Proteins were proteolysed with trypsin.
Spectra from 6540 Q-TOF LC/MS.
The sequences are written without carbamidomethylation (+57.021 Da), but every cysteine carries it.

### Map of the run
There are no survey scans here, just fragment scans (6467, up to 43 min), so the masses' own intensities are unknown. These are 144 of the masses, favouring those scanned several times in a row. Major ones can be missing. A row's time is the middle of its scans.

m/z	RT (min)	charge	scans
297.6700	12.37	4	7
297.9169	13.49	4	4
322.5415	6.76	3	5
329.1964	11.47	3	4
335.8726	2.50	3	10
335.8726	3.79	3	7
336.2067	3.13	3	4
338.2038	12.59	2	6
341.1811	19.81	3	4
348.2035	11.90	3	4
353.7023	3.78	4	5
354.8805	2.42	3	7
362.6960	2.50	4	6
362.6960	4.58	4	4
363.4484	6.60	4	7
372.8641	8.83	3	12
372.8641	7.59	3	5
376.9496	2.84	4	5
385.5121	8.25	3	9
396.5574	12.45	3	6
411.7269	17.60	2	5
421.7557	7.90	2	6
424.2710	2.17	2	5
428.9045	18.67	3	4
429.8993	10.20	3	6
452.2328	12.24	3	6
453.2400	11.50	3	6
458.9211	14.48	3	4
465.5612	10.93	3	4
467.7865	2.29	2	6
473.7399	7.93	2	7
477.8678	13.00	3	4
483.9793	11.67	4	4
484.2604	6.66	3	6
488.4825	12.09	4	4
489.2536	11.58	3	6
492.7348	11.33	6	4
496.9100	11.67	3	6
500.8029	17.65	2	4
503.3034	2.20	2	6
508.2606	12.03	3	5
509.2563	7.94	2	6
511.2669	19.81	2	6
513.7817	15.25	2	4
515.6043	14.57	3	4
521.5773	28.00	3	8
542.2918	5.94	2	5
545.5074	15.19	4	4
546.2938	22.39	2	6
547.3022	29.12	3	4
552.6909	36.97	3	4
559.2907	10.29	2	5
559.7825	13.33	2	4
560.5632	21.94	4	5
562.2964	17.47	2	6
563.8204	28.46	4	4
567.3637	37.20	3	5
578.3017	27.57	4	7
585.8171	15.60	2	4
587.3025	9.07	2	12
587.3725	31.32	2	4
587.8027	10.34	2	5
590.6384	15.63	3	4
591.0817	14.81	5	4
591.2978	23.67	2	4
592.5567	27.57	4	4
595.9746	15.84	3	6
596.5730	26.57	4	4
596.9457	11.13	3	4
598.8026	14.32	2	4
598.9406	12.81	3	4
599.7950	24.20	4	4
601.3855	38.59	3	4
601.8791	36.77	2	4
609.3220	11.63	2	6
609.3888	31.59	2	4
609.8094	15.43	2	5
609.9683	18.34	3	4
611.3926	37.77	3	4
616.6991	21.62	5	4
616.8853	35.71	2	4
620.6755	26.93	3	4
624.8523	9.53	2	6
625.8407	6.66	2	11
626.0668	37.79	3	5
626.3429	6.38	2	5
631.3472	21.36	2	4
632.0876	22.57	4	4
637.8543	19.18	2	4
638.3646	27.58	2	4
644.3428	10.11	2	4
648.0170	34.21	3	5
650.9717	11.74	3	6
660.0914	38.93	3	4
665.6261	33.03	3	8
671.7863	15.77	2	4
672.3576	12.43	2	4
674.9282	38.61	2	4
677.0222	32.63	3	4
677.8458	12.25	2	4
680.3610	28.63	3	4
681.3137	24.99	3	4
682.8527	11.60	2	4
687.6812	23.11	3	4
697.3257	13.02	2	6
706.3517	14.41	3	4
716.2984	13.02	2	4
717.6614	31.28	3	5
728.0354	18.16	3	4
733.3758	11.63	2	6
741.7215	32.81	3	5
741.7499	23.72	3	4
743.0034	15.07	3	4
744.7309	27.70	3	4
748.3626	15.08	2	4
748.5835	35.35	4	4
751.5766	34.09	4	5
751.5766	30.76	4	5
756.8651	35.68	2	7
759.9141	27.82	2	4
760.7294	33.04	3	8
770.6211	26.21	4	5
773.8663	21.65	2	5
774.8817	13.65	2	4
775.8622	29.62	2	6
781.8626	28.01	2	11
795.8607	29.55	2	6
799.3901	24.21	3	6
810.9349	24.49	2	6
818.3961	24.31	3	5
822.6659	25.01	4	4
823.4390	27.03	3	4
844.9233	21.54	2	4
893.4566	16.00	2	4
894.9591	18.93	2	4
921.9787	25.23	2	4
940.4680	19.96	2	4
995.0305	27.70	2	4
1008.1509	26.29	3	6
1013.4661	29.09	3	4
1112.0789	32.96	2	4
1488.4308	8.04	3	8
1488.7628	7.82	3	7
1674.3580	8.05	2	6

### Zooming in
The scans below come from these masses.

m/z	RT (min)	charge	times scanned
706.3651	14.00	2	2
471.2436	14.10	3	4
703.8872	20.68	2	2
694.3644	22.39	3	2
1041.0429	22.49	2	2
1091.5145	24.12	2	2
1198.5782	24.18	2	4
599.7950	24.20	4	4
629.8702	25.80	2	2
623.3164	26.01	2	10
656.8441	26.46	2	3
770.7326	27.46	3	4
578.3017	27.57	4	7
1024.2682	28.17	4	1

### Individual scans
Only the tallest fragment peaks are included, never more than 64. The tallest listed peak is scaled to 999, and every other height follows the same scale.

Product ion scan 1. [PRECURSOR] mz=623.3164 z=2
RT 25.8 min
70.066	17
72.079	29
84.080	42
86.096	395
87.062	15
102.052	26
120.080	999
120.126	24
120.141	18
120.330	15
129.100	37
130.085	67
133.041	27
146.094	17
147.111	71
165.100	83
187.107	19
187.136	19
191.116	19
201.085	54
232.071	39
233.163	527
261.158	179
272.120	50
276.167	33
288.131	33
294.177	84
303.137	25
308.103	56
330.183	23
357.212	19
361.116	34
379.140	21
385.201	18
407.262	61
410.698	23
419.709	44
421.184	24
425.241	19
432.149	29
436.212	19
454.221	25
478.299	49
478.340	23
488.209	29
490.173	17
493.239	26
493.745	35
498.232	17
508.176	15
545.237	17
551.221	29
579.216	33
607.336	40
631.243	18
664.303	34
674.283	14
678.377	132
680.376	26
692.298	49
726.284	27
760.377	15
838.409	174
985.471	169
Peptide: FLFCAEAIFK
Confidence: very high, 99%
Annotated peaks: 84.080 is imm K-NH3 | 86.096 is imm L/I | 120.080 is imm F | 129.100 is y1-H2O | 130.085 is y1-NH3 | 133.041 is imm C(cam) | 147.111 is y1 | 201.085 is AE internal | 232.071 is CA internal | 233.163 is a2 | 261.158 is b2 | 272.120 is AEA internal | 276.167 is y2-H2O | 294.177 is y2 | 308.103 is FC internal | 361.116 is CAE internal | 379.140 is FCA internal | 407.262 is y3 | 410.698 is y7-H2O(2+) | 419.709 is y7(2+) | 421.184 is LFC internal | 432.149 is CAEA internal | 478.299 is y4 | 493.239 is y8(2+) | 607.336 is y5 | 678.377 is y6 | 838.409 is y7 | 985.471 is y8

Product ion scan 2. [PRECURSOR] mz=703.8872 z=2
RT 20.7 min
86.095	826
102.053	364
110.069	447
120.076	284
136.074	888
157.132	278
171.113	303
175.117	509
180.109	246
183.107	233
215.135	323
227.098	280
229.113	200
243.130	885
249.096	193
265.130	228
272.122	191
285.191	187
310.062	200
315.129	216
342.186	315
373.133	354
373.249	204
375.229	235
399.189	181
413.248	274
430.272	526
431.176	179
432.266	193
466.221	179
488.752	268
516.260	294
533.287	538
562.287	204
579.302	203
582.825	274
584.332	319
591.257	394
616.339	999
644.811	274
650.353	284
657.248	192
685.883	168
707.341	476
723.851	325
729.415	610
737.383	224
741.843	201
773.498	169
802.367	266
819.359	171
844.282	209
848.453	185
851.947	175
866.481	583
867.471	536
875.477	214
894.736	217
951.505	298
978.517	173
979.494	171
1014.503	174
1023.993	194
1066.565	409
Peptide: LEVAQHLGEGVVR
Confidence: very high, 99%
Annotated peaks: 86.095 is imm L/I | 102.053 is imm E | 110.069 is imm H | 175.117 is y1 | 215.135 is a2 | 243.130 is b2 | 373.249 is y3 | 413.248 is b4 | 430.272 is y4 | 533.287 is y10(2+) | 582.825 is y11(2+) | 616.339 is y6 | 729.415 is y7 | 848.453 is b8 | 866.481 is y8

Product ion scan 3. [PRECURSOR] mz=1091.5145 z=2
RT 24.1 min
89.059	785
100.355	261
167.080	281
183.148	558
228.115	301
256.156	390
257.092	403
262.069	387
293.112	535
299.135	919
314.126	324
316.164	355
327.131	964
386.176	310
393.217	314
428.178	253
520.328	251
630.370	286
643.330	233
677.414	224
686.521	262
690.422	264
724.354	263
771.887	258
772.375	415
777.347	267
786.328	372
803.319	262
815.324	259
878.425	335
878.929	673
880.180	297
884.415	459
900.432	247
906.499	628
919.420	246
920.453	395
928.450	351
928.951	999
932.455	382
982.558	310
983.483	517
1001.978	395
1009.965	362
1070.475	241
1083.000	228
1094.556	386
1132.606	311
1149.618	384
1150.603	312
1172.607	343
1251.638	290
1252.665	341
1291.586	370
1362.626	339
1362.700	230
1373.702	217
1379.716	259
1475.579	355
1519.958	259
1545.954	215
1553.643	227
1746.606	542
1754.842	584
Peptide: YYTPDYETKDTDILAAFR
Confidence: high, 90%
Annotated peaks: 299.135 is a2 | 327.131 is b2 | 393.217 is y3 | 428.178 is b3 | 690.422 is y6 | 771.887 is y13(2+) | 803.319 is b6 | 906.499 is y8 | 928.450 is y16(2+) | 1083.000 is precursor-NH3(2+) | 1149.618 is y10 | 1379.716 is y12 | 1475.579 is b12-NH3 | 1754.842 is y15

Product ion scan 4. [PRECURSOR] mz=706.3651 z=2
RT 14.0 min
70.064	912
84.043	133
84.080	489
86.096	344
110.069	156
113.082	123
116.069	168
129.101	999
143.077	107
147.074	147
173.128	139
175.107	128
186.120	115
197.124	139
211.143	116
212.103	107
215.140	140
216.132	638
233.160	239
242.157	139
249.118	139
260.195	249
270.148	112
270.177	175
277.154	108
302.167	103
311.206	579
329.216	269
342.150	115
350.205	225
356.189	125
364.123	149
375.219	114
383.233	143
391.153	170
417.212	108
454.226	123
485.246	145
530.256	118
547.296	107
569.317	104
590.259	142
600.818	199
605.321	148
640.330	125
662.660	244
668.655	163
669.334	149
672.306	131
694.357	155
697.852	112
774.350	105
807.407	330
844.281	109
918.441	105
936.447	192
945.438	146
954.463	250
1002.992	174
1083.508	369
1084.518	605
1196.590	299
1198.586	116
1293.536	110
Peptide: SKIFENLQNYR
Confidence: high, 90%
Annotated peaks: 84.043 is imm E-H2O | 84.080 is imm K-NH3 | 86.096 is imm L/I | 216.132 is b2 | 311.206 is b3-H2O | 329.216 is b3 | 356.189 is NLQ internal | 605.321 is b5 | 697.852 is precursor-NH3(2+) | 807.407 is y6 | 918.441 is y7-H2O | 936.447 is y7 | 1083.508 is y8 | 1196.590 is y9

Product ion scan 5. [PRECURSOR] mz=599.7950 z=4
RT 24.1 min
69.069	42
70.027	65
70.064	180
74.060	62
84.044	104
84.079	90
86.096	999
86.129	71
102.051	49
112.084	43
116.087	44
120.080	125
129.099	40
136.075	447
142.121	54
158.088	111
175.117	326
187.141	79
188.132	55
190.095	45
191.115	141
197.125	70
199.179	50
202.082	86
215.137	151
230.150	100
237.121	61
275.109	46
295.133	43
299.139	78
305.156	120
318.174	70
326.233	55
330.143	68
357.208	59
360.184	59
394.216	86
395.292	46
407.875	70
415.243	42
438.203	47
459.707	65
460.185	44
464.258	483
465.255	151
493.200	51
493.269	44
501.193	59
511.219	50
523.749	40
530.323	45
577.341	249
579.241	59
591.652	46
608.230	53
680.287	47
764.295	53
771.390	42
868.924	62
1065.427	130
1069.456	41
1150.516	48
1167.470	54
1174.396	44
Peptide: LTYYTPDYETKDTDILAAFR
Confidence: low, 60%
Runners-up: something unlisted [low, 40%]
Annotated peaks: 70.064 is imm P | 74.060 is imm T | 84.044 is imm E-H2O | 84.079 is imm K-NH3 | 86.096 is imm L/I | 120.080 is imm F | 136.075 is imm Y | 175.117 is y1 | 187.141 is a2 | 197.125 is b2-H2O | 215.137 is b2 | 230.150 is TK internal | 305.156 is y2-NH3 | 464.258 is y4 | 577.341 is y5 | 868.924 is y15-H2O(2+)

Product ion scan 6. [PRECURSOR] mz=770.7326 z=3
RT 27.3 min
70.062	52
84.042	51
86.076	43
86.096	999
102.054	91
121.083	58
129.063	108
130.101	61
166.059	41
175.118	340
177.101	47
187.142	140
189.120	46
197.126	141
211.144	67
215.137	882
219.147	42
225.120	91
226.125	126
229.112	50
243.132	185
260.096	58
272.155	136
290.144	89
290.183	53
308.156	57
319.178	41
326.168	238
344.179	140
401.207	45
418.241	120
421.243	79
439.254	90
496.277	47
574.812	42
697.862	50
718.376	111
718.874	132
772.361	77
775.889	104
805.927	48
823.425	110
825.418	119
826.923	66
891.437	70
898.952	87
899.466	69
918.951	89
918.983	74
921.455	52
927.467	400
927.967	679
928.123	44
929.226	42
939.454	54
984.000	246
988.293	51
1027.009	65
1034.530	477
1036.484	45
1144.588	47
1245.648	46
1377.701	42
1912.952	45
Peptide: EITLGFVDLLRDDYIEKDR
Confidence: very high, 99%
Annotated peaks: 86.096 is imm L/I | 102.054 is a1 | 175.118 is y1 | 215.137 is a2 | 225.120 is b2-H2O | 243.132 is b2 | 290.144 is y2 | 326.168 is b3-H2O | 344.179 is b3 | 401.207 is y3-NH3 | 418.241 is y3 | 439.254 is b4-H2O | 496.277 is b5-H2O | 718.376 is y11(2+) | 718.874 is y11(2+) 13C | 775.889 is y12(2+) | 823.425 is y6 | 825.418 is y13(2+) | 898.952 is y14(2+) | 918.951 is y15-NH3(2+) | 927.467 is y15(2+) | 927.967 is y15(2+) 13C | 984.000 is y16(2+) | 1034.530 is y17(2+)

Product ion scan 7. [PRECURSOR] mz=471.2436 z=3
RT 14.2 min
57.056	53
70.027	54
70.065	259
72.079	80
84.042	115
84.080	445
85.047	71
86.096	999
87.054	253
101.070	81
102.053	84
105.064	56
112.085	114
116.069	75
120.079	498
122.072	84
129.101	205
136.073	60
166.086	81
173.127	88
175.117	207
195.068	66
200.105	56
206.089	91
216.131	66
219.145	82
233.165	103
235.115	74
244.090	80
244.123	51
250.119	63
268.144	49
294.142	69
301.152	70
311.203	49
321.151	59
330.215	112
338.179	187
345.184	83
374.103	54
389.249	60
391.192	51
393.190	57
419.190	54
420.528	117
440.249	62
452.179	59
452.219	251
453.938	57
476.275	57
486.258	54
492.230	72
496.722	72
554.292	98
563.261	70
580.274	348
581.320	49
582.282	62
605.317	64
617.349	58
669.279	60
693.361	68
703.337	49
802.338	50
Peptide: SKIFENLQNYR
Confidence: high, 90%
Annotated peaks: 84.042 is imm E-H2O | 84.080 is imm K-NH3 | 86.096 is imm L/I | 87.054 is imm N | 101.070 is imm Q | 102.053 is imm E | 112.085 is imm R-NH3 | 120.079 is imm F | 136.073 is imm Y | 175.117 is y1 | 216.131 is b2 | 311.203 is b3-H2O | 321.151 is y2-NH3 | 338.179 is y2 | 389.249 is KIF internal | 452.219 is y3 | 476.275 is b4 | 580.274 is y4 | 605.317 is b5 | 693.361 is y5

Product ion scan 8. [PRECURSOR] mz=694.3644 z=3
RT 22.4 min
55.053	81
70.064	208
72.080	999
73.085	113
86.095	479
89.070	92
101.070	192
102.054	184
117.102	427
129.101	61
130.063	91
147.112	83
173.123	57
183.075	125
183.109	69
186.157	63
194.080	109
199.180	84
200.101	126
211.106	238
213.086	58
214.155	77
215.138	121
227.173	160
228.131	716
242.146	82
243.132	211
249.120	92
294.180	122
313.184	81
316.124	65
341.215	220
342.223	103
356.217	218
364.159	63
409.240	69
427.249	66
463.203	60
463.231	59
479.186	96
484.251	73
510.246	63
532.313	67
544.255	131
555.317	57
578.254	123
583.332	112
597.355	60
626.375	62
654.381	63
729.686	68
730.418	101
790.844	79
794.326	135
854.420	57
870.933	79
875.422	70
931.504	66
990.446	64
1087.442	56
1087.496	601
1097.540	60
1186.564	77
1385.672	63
Peptide: VQLLEIAQVPDEHVSEFK
Confidence: very high, 99%
Annotated peaks: 70.064 is imm P | 72.080 is imm V | 86.095 is imm L/I | 101.070 is imm Q | 102.054 is imm E | 129.101 is y1-H2O | 147.112 is y1 | 199.180 is LL-CO internal | 200.101 is AQ internal | 211.106 is b2-NH3 | 213.086 is PD internal | 214.155 is QL-CO internal | 215.138 is LE-CO internal | 227.173 is LL internal | 228.131 is b2 | 242.146 is QL internal | 243.132 is LE internal | 294.180 is y2 | 313.184 is IAQ internal | 341.215 is b3 | 356.217 is LLE internal | 427.249 is LEIA internal | 479.186 is PDEH internal | 510.246 is y4 | 544.255 is y9(2+) | 578.254 is PDEHV internal | 583.332 is b5 | 870.933 is y15(2+) | 875.422 is y7 | 990.446 is y8 | 1087.496 is y9 | 1186.564 is y10 | 1385.672 is y12

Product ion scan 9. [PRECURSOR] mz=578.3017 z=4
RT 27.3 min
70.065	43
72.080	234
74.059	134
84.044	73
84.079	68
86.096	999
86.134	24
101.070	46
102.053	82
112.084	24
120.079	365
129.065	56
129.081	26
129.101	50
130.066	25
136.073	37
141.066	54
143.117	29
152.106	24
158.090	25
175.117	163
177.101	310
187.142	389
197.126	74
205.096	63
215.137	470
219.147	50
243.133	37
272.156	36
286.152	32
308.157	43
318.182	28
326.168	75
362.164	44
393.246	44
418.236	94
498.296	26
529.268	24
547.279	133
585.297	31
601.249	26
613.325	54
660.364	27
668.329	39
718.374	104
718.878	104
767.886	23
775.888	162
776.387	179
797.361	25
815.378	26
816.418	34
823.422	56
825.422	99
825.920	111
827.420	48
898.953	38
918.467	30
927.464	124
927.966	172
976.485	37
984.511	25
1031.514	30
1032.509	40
Same neutral mass as scan 6, at another charge and at about the same time. Shared peaks include scan 6's y1, y3, y6, y11(2+), y12(2+), y13(2+), y14(2+) and y15(2+).
Peptide: EITLGFVDLLRDDYIEKDR
Confidence: very high, 99%
Annotated peaks: 72.080 is imm V | 74.059 is imm T | 84.044 is imm E-H2O | 84.079 is imm K-NH3 | 86.096 is imm L/I | 102.053 is a1 | 112.084 is imm R-NH3 | 120.079 is imm F | 136.073 is imm Y | 158.090 is y1-NH3 | 175.117 is y1 | 177.101 is GF-CO internal | 205.096 is GF internal | 215.137 is a2 | 243.133 is b2 | 272.156 is TLG internal | 326.168 is b3-H2O | 418.236 is y3 | 498.296 is DLLR internal | 529.268 is y4-H2O | 547.279 is y4 | 660.364 is y5 | 718.374 is y11(2+) | 718.878 is y11(2+) 13C | 775.888 is y12(2+) | 776.387 is y12(2+) 13C | 816.418 is y13-H2O(2+) | 823.422 is y6 | 825.422 is y13(2+) | 825.920 is b14(2+) | 898.953 is y14(2+) | 918.467 is y15-H2O(2+) | 927.464 is y15(2+) | 927.966 is y15(2+) 13C

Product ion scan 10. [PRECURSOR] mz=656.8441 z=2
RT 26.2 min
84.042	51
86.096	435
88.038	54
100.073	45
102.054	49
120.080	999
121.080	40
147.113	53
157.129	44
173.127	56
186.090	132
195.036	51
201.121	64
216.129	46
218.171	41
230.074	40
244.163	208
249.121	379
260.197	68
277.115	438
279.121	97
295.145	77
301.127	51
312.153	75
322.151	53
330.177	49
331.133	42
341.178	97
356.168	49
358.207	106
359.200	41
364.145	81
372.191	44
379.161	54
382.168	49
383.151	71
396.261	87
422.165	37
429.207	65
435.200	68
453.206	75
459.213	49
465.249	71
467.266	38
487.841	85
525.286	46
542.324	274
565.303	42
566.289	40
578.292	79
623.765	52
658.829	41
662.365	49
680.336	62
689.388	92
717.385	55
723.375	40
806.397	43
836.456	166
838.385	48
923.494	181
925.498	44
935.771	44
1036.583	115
Peptide: FELSFFALNPK
Confidence: very high, 99%
Annotated peaks: 84.042 is imm E-H2O | 86.096 is imm L/I | 102.054 is imm E | 120.080 is imm F | 147.113 is y1 | 173.127 is LS-CO internal | 201.121 is LS internal | 244.163 is y2 | 249.121 is a2 | 277.115 is b2 | 341.178 is y3-NH3 | 358.207 is y3 | 372.191 is b3-H2O | 453.206 is SFFA internal | 459.213 is b4-H2O | 542.324 is y5 | 689.388 is y6 | 836.456 is y7 | 923.494 is y8 | 1036.583 is y9

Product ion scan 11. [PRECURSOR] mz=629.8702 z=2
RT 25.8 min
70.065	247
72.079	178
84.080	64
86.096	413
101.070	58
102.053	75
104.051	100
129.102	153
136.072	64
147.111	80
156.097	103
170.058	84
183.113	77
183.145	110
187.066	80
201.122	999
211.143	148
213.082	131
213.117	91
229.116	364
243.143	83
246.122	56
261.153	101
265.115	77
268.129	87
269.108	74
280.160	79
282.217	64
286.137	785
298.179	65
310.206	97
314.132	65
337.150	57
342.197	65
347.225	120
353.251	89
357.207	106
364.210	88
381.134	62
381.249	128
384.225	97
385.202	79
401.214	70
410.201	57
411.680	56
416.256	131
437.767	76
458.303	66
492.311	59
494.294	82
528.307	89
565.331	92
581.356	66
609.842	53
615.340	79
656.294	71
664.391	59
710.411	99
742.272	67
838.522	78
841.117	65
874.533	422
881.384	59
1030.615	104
Peptide: DIGVPLVAFSLK
Confidence: very high, 99%
Annotated peaks: 70.065 is imm P | 72.079 is imm V | 84.080 is imm K-NH3 | 86.096 is imm L/I | 129.102 is y1-H2O | 147.111 is y1 | 183.145 is PL-CO internal | 201.122 is a2 | 211.143 is PL internal | 229.116 is b2 | 268.129 is b3-H2O | 286.137 is b3 | 347.225 is y3 | 357.207 is a4 | 381.249 is PLVA internal | 385.202 is b4 | 437.767 is y8(2+) | 494.294 is y4 | 565.331 is y5 | 615.340 is PLVAFS internal | 664.391 is y6 | 874.533 is y8 | 1030.615 is y10

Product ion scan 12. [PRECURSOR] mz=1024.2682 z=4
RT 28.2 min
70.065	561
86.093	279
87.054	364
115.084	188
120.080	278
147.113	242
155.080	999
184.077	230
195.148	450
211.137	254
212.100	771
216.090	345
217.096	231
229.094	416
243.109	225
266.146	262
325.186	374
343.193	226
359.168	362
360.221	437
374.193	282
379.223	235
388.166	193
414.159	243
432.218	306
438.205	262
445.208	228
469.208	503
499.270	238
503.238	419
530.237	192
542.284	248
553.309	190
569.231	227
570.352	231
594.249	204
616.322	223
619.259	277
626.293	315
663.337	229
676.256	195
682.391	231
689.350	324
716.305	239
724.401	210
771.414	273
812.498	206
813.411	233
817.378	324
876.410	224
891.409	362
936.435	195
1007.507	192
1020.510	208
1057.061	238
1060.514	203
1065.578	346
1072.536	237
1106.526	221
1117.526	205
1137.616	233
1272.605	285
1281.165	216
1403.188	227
Peptide: unassigned

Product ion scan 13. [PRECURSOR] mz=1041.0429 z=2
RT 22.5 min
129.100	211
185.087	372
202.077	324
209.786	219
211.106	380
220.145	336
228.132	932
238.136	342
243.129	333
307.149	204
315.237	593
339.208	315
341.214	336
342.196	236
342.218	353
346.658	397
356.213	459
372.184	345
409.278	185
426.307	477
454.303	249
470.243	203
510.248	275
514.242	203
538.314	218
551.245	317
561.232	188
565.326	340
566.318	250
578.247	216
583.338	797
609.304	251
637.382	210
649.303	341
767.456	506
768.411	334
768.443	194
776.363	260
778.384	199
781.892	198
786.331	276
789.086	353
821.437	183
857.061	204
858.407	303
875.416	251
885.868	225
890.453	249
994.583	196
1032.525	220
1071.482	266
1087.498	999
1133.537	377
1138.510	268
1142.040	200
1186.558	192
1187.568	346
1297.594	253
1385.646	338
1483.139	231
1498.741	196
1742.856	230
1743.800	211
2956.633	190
The same neutral mass as scan 8, at another charge and at about the same time. Shared peaks include scan 8's b2, b3, b5, y4, y7, y9, y10 and y12.
Peptide: VQLLEIAQVPDEHVSEFK
Confidence: very high, 99%
Annotated peaks: 129.100 is y1-H2O | 211.106 is b2-NH3 | 228.132 is b2 | 341.214 is b3 | 356.213 is LLE internal | 510.248 is y4 | 565.326 is b5-H2O | 566.318 is b5-NH3 | 578.247 is PDEHV internal | 583.338 is b5 | 649.303 is y11-NH3(2+) | 767.456 is b7 | 875.416 is y7 | 994.583 is b9 | 1032.525 is precursor-NH3(2+) | 1087.498 is y9 | 1186.558 is y10 | 1297.594 is y11-NH3 | 1385.646 is y12 | 1498.741 is y13

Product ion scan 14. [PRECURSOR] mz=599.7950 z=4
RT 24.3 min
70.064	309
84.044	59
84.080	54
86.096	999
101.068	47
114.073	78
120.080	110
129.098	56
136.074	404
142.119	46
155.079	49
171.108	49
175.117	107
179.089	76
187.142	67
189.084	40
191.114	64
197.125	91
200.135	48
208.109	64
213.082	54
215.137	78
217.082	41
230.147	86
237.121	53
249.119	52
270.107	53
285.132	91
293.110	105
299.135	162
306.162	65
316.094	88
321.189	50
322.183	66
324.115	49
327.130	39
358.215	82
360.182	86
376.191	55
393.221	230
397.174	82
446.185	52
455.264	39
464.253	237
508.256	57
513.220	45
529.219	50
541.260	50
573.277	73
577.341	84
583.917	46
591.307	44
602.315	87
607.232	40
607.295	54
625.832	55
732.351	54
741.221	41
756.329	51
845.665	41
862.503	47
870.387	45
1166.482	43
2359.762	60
Peptide: LTYYTPDYETKDTDILAAFR
Confidence: high, 90%
Annotated peaks: 70.064 is imm P | 84.044 is imm E-H2O | 84.080 is imm K-NH3 | 86.096 is imm L/I | 120.080 is imm F | 136.074 is imm Y | 175.117 is y1 | 187.142 is a2 | 197.125 is b2-H2O | 215.137 is b2 | 230.147 is TK internal | 293.110 is YE internal | 299.135 is YY-CO internal | 322.183 is y2 | 327.130 is YY internal | 360.182 is b3-H2O | 376.191 is y3-NH3 | 393.221 is y3 | 464.253 is y4 | 529.219 is TYYT internal | 541.260 is b4 | 577.341 is y5 | 625.832 is y11(2+)

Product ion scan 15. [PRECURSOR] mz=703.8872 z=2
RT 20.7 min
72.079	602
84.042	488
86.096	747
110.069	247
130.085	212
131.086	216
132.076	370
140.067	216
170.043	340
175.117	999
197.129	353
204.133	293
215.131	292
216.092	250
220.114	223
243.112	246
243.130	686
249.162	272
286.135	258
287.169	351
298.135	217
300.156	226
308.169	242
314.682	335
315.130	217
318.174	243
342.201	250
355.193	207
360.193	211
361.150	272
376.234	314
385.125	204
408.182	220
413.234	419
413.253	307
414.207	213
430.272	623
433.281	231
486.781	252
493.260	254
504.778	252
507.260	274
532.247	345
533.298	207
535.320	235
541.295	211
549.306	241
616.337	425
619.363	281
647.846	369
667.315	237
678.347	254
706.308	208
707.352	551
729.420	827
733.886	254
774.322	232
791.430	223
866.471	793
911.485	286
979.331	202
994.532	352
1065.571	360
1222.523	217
Same precursor as scan 2 and at about the same time. Shared peaks include scan 2's b2, y1, y4, y6, y7, y8 and y10(2+).
Peptide: LEVAQHLGEGVVR
Confidence: very high, 99%
Annotated peaks: 72.079 is imm V | 84.042 is imm E-H2O | 86.096 is imm L/I | 110.069 is imm H | 175.117 is y1 | 243.130 is b2 | 286.135 is EGV internal | 300.156 is y6-NH3(2+) | 308.169 is HLG internal | 342.201 is b3 | 413.234 is b4 | 413.253 is y4-NH3 | 430.272 is y4 | 533.298 is y10(2+) | 541.295 is b5 | 616.337 is y6 | 678.347 is b6 | 729.420 is y7 | 791.430 is b7 | 866.471 is y8 | 994.532 is y9 | 1065.571 is y10

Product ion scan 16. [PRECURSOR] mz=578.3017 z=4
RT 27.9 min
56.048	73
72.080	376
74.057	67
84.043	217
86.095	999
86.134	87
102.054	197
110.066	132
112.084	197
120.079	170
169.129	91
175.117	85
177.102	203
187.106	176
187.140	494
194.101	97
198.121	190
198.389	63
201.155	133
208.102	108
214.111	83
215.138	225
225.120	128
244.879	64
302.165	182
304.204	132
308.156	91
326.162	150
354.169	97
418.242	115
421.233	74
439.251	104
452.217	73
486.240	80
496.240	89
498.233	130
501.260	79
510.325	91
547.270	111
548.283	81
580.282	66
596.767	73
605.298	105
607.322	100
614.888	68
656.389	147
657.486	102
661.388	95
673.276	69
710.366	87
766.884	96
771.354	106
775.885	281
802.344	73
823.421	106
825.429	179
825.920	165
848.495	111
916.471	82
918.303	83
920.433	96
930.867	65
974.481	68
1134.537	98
Same precursor as scan 9. The peaks in common include that scan's b14(2+), y1, y3, y6, y12(2+) and y13(2+).
Peptide: EITLGFVDLLRDDYIEKDR
Confidence: high, 90%
Annotated peaks: 72.080 is imm V | 84.043 is imm E-H2O | 86.095 is imm L/I | 102.054 is a1 | 120.079 is imm F | 175.117 is y1 | 215.138 is a2 | 225.120 is b2-H2O | 418.242 is y3 | 439.251 is b4-H2O | 605.298 is y9(2+) | 766.884 is y12-H2O(2+) | 775.885 is y12(2+) | 823.421 is y6 | 825.429 is y13(2+) | 825.920 is b14(2+) | 920.433 is y7-H2O

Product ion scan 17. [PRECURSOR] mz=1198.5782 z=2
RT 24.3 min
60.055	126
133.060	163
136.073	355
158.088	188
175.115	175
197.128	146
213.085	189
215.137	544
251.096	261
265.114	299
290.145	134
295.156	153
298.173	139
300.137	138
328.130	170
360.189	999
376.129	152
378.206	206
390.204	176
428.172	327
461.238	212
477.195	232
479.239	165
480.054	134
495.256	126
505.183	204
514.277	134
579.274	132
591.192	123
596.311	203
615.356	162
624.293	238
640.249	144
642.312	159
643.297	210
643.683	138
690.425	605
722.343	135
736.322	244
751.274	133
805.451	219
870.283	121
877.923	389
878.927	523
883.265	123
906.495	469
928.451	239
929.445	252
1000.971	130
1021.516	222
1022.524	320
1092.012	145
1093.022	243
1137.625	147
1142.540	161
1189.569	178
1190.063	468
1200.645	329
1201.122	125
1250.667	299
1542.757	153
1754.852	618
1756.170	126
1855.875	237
Against scan 3, this peptide measures about 214.13 Da heavier. The peaks in common include scan 3's y6, y8, y15 and y16(2+). Moved by the same mass: that scan's b3 to 642.312 (b5 here).
Peptide: LTYYTPDYETKDTDILAAFR
Confidence: very high, 99%
Annotated peaks: 136.073 is imm Y | 158.088 is y1-NH3 | 175.115 is y1 | 197.128 is b2-H2O | 213.085 is PD internal | 215.137 is b2 | 265.114 is TY internal | 290.145 is AAF internal | 360.189 is b3-H2O | 378.206 is b3 | 477.195 is YTPD internal | 624.293 is b5-H2O | 642.312 is b5 | 690.425 is y6 | 805.451 is y7 | 877.923 is y15(2+) | 906.495 is y8 | 928.451 is y16(2+) | 1000.971 is y17-H2O(2+) | 1021.516 is y9 | 1189.569 is precursor-H2O(2+) | 1190.063 is precursor-NH3(2+) | 1250.667 is y11 | 1542.757 is y13 | 1754.852 is y15 | 1855.875 is y16

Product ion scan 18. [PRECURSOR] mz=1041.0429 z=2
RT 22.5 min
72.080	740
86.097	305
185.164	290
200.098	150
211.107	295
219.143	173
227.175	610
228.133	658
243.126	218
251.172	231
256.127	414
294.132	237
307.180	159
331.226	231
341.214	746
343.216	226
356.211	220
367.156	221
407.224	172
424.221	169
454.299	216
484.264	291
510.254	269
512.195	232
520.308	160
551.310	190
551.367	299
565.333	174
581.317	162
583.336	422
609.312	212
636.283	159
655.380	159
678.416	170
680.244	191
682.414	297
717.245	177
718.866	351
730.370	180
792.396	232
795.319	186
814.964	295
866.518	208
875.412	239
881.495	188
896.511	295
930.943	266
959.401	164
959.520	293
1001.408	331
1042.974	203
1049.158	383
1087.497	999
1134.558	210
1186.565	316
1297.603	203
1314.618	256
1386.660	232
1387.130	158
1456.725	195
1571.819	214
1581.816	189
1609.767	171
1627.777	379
Same precursor as scan 13 and at about the same time. Shared peaks include scan 13's b2, b3, b5, y4, y7, y9 and y10.
Peptide: VQLLEIAQVPDEHVSEFK
Confidence: very high, 99%
Annotated peaks: 72.080 is imm V | 86.097 is imm L/I | 211.107 is b2-NH3 | 228.133 is b2 | 341.214 is b3 | 454.299 is b4 | 510.254 is y4 | 565.333 is b5-H2O | 583.336 is b5 | 609.312 is y5 | 678.416 is b6-H2O | 875.412 is y7 | 1087.497 is y9 | 1186.565 is y10 | 1297.603 is y11-NH3 | 1314.618 is y11 | 1571.819 is b14 | 1609.767 is y14-H2O | 1627.777 is y14

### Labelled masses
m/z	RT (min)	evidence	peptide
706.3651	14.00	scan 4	SKIFENLQNYR
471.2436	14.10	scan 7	SKIFENLQNYR
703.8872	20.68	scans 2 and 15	LEVAQHLGEGVVR
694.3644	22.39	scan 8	VQLLEIAQVPDEHVSEFK
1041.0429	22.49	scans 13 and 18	VQLLEIAQVPDEHVSEFK
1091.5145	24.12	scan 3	YYTPDYETKDTDILAAFR
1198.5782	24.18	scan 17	LTYYTPDYETKDTDILAAFR
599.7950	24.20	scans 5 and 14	LTYYTPDYETKDTDILAAFR
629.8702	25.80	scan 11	DIGVPLVAFSLK
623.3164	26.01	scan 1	FLFCAEAIFK
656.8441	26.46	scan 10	FELSFFALNPK
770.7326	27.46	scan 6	EITLGFVDLLRDDYIEKDR
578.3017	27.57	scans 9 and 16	EITLGFVDLLRDDYIEKDR
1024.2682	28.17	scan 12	unlabelled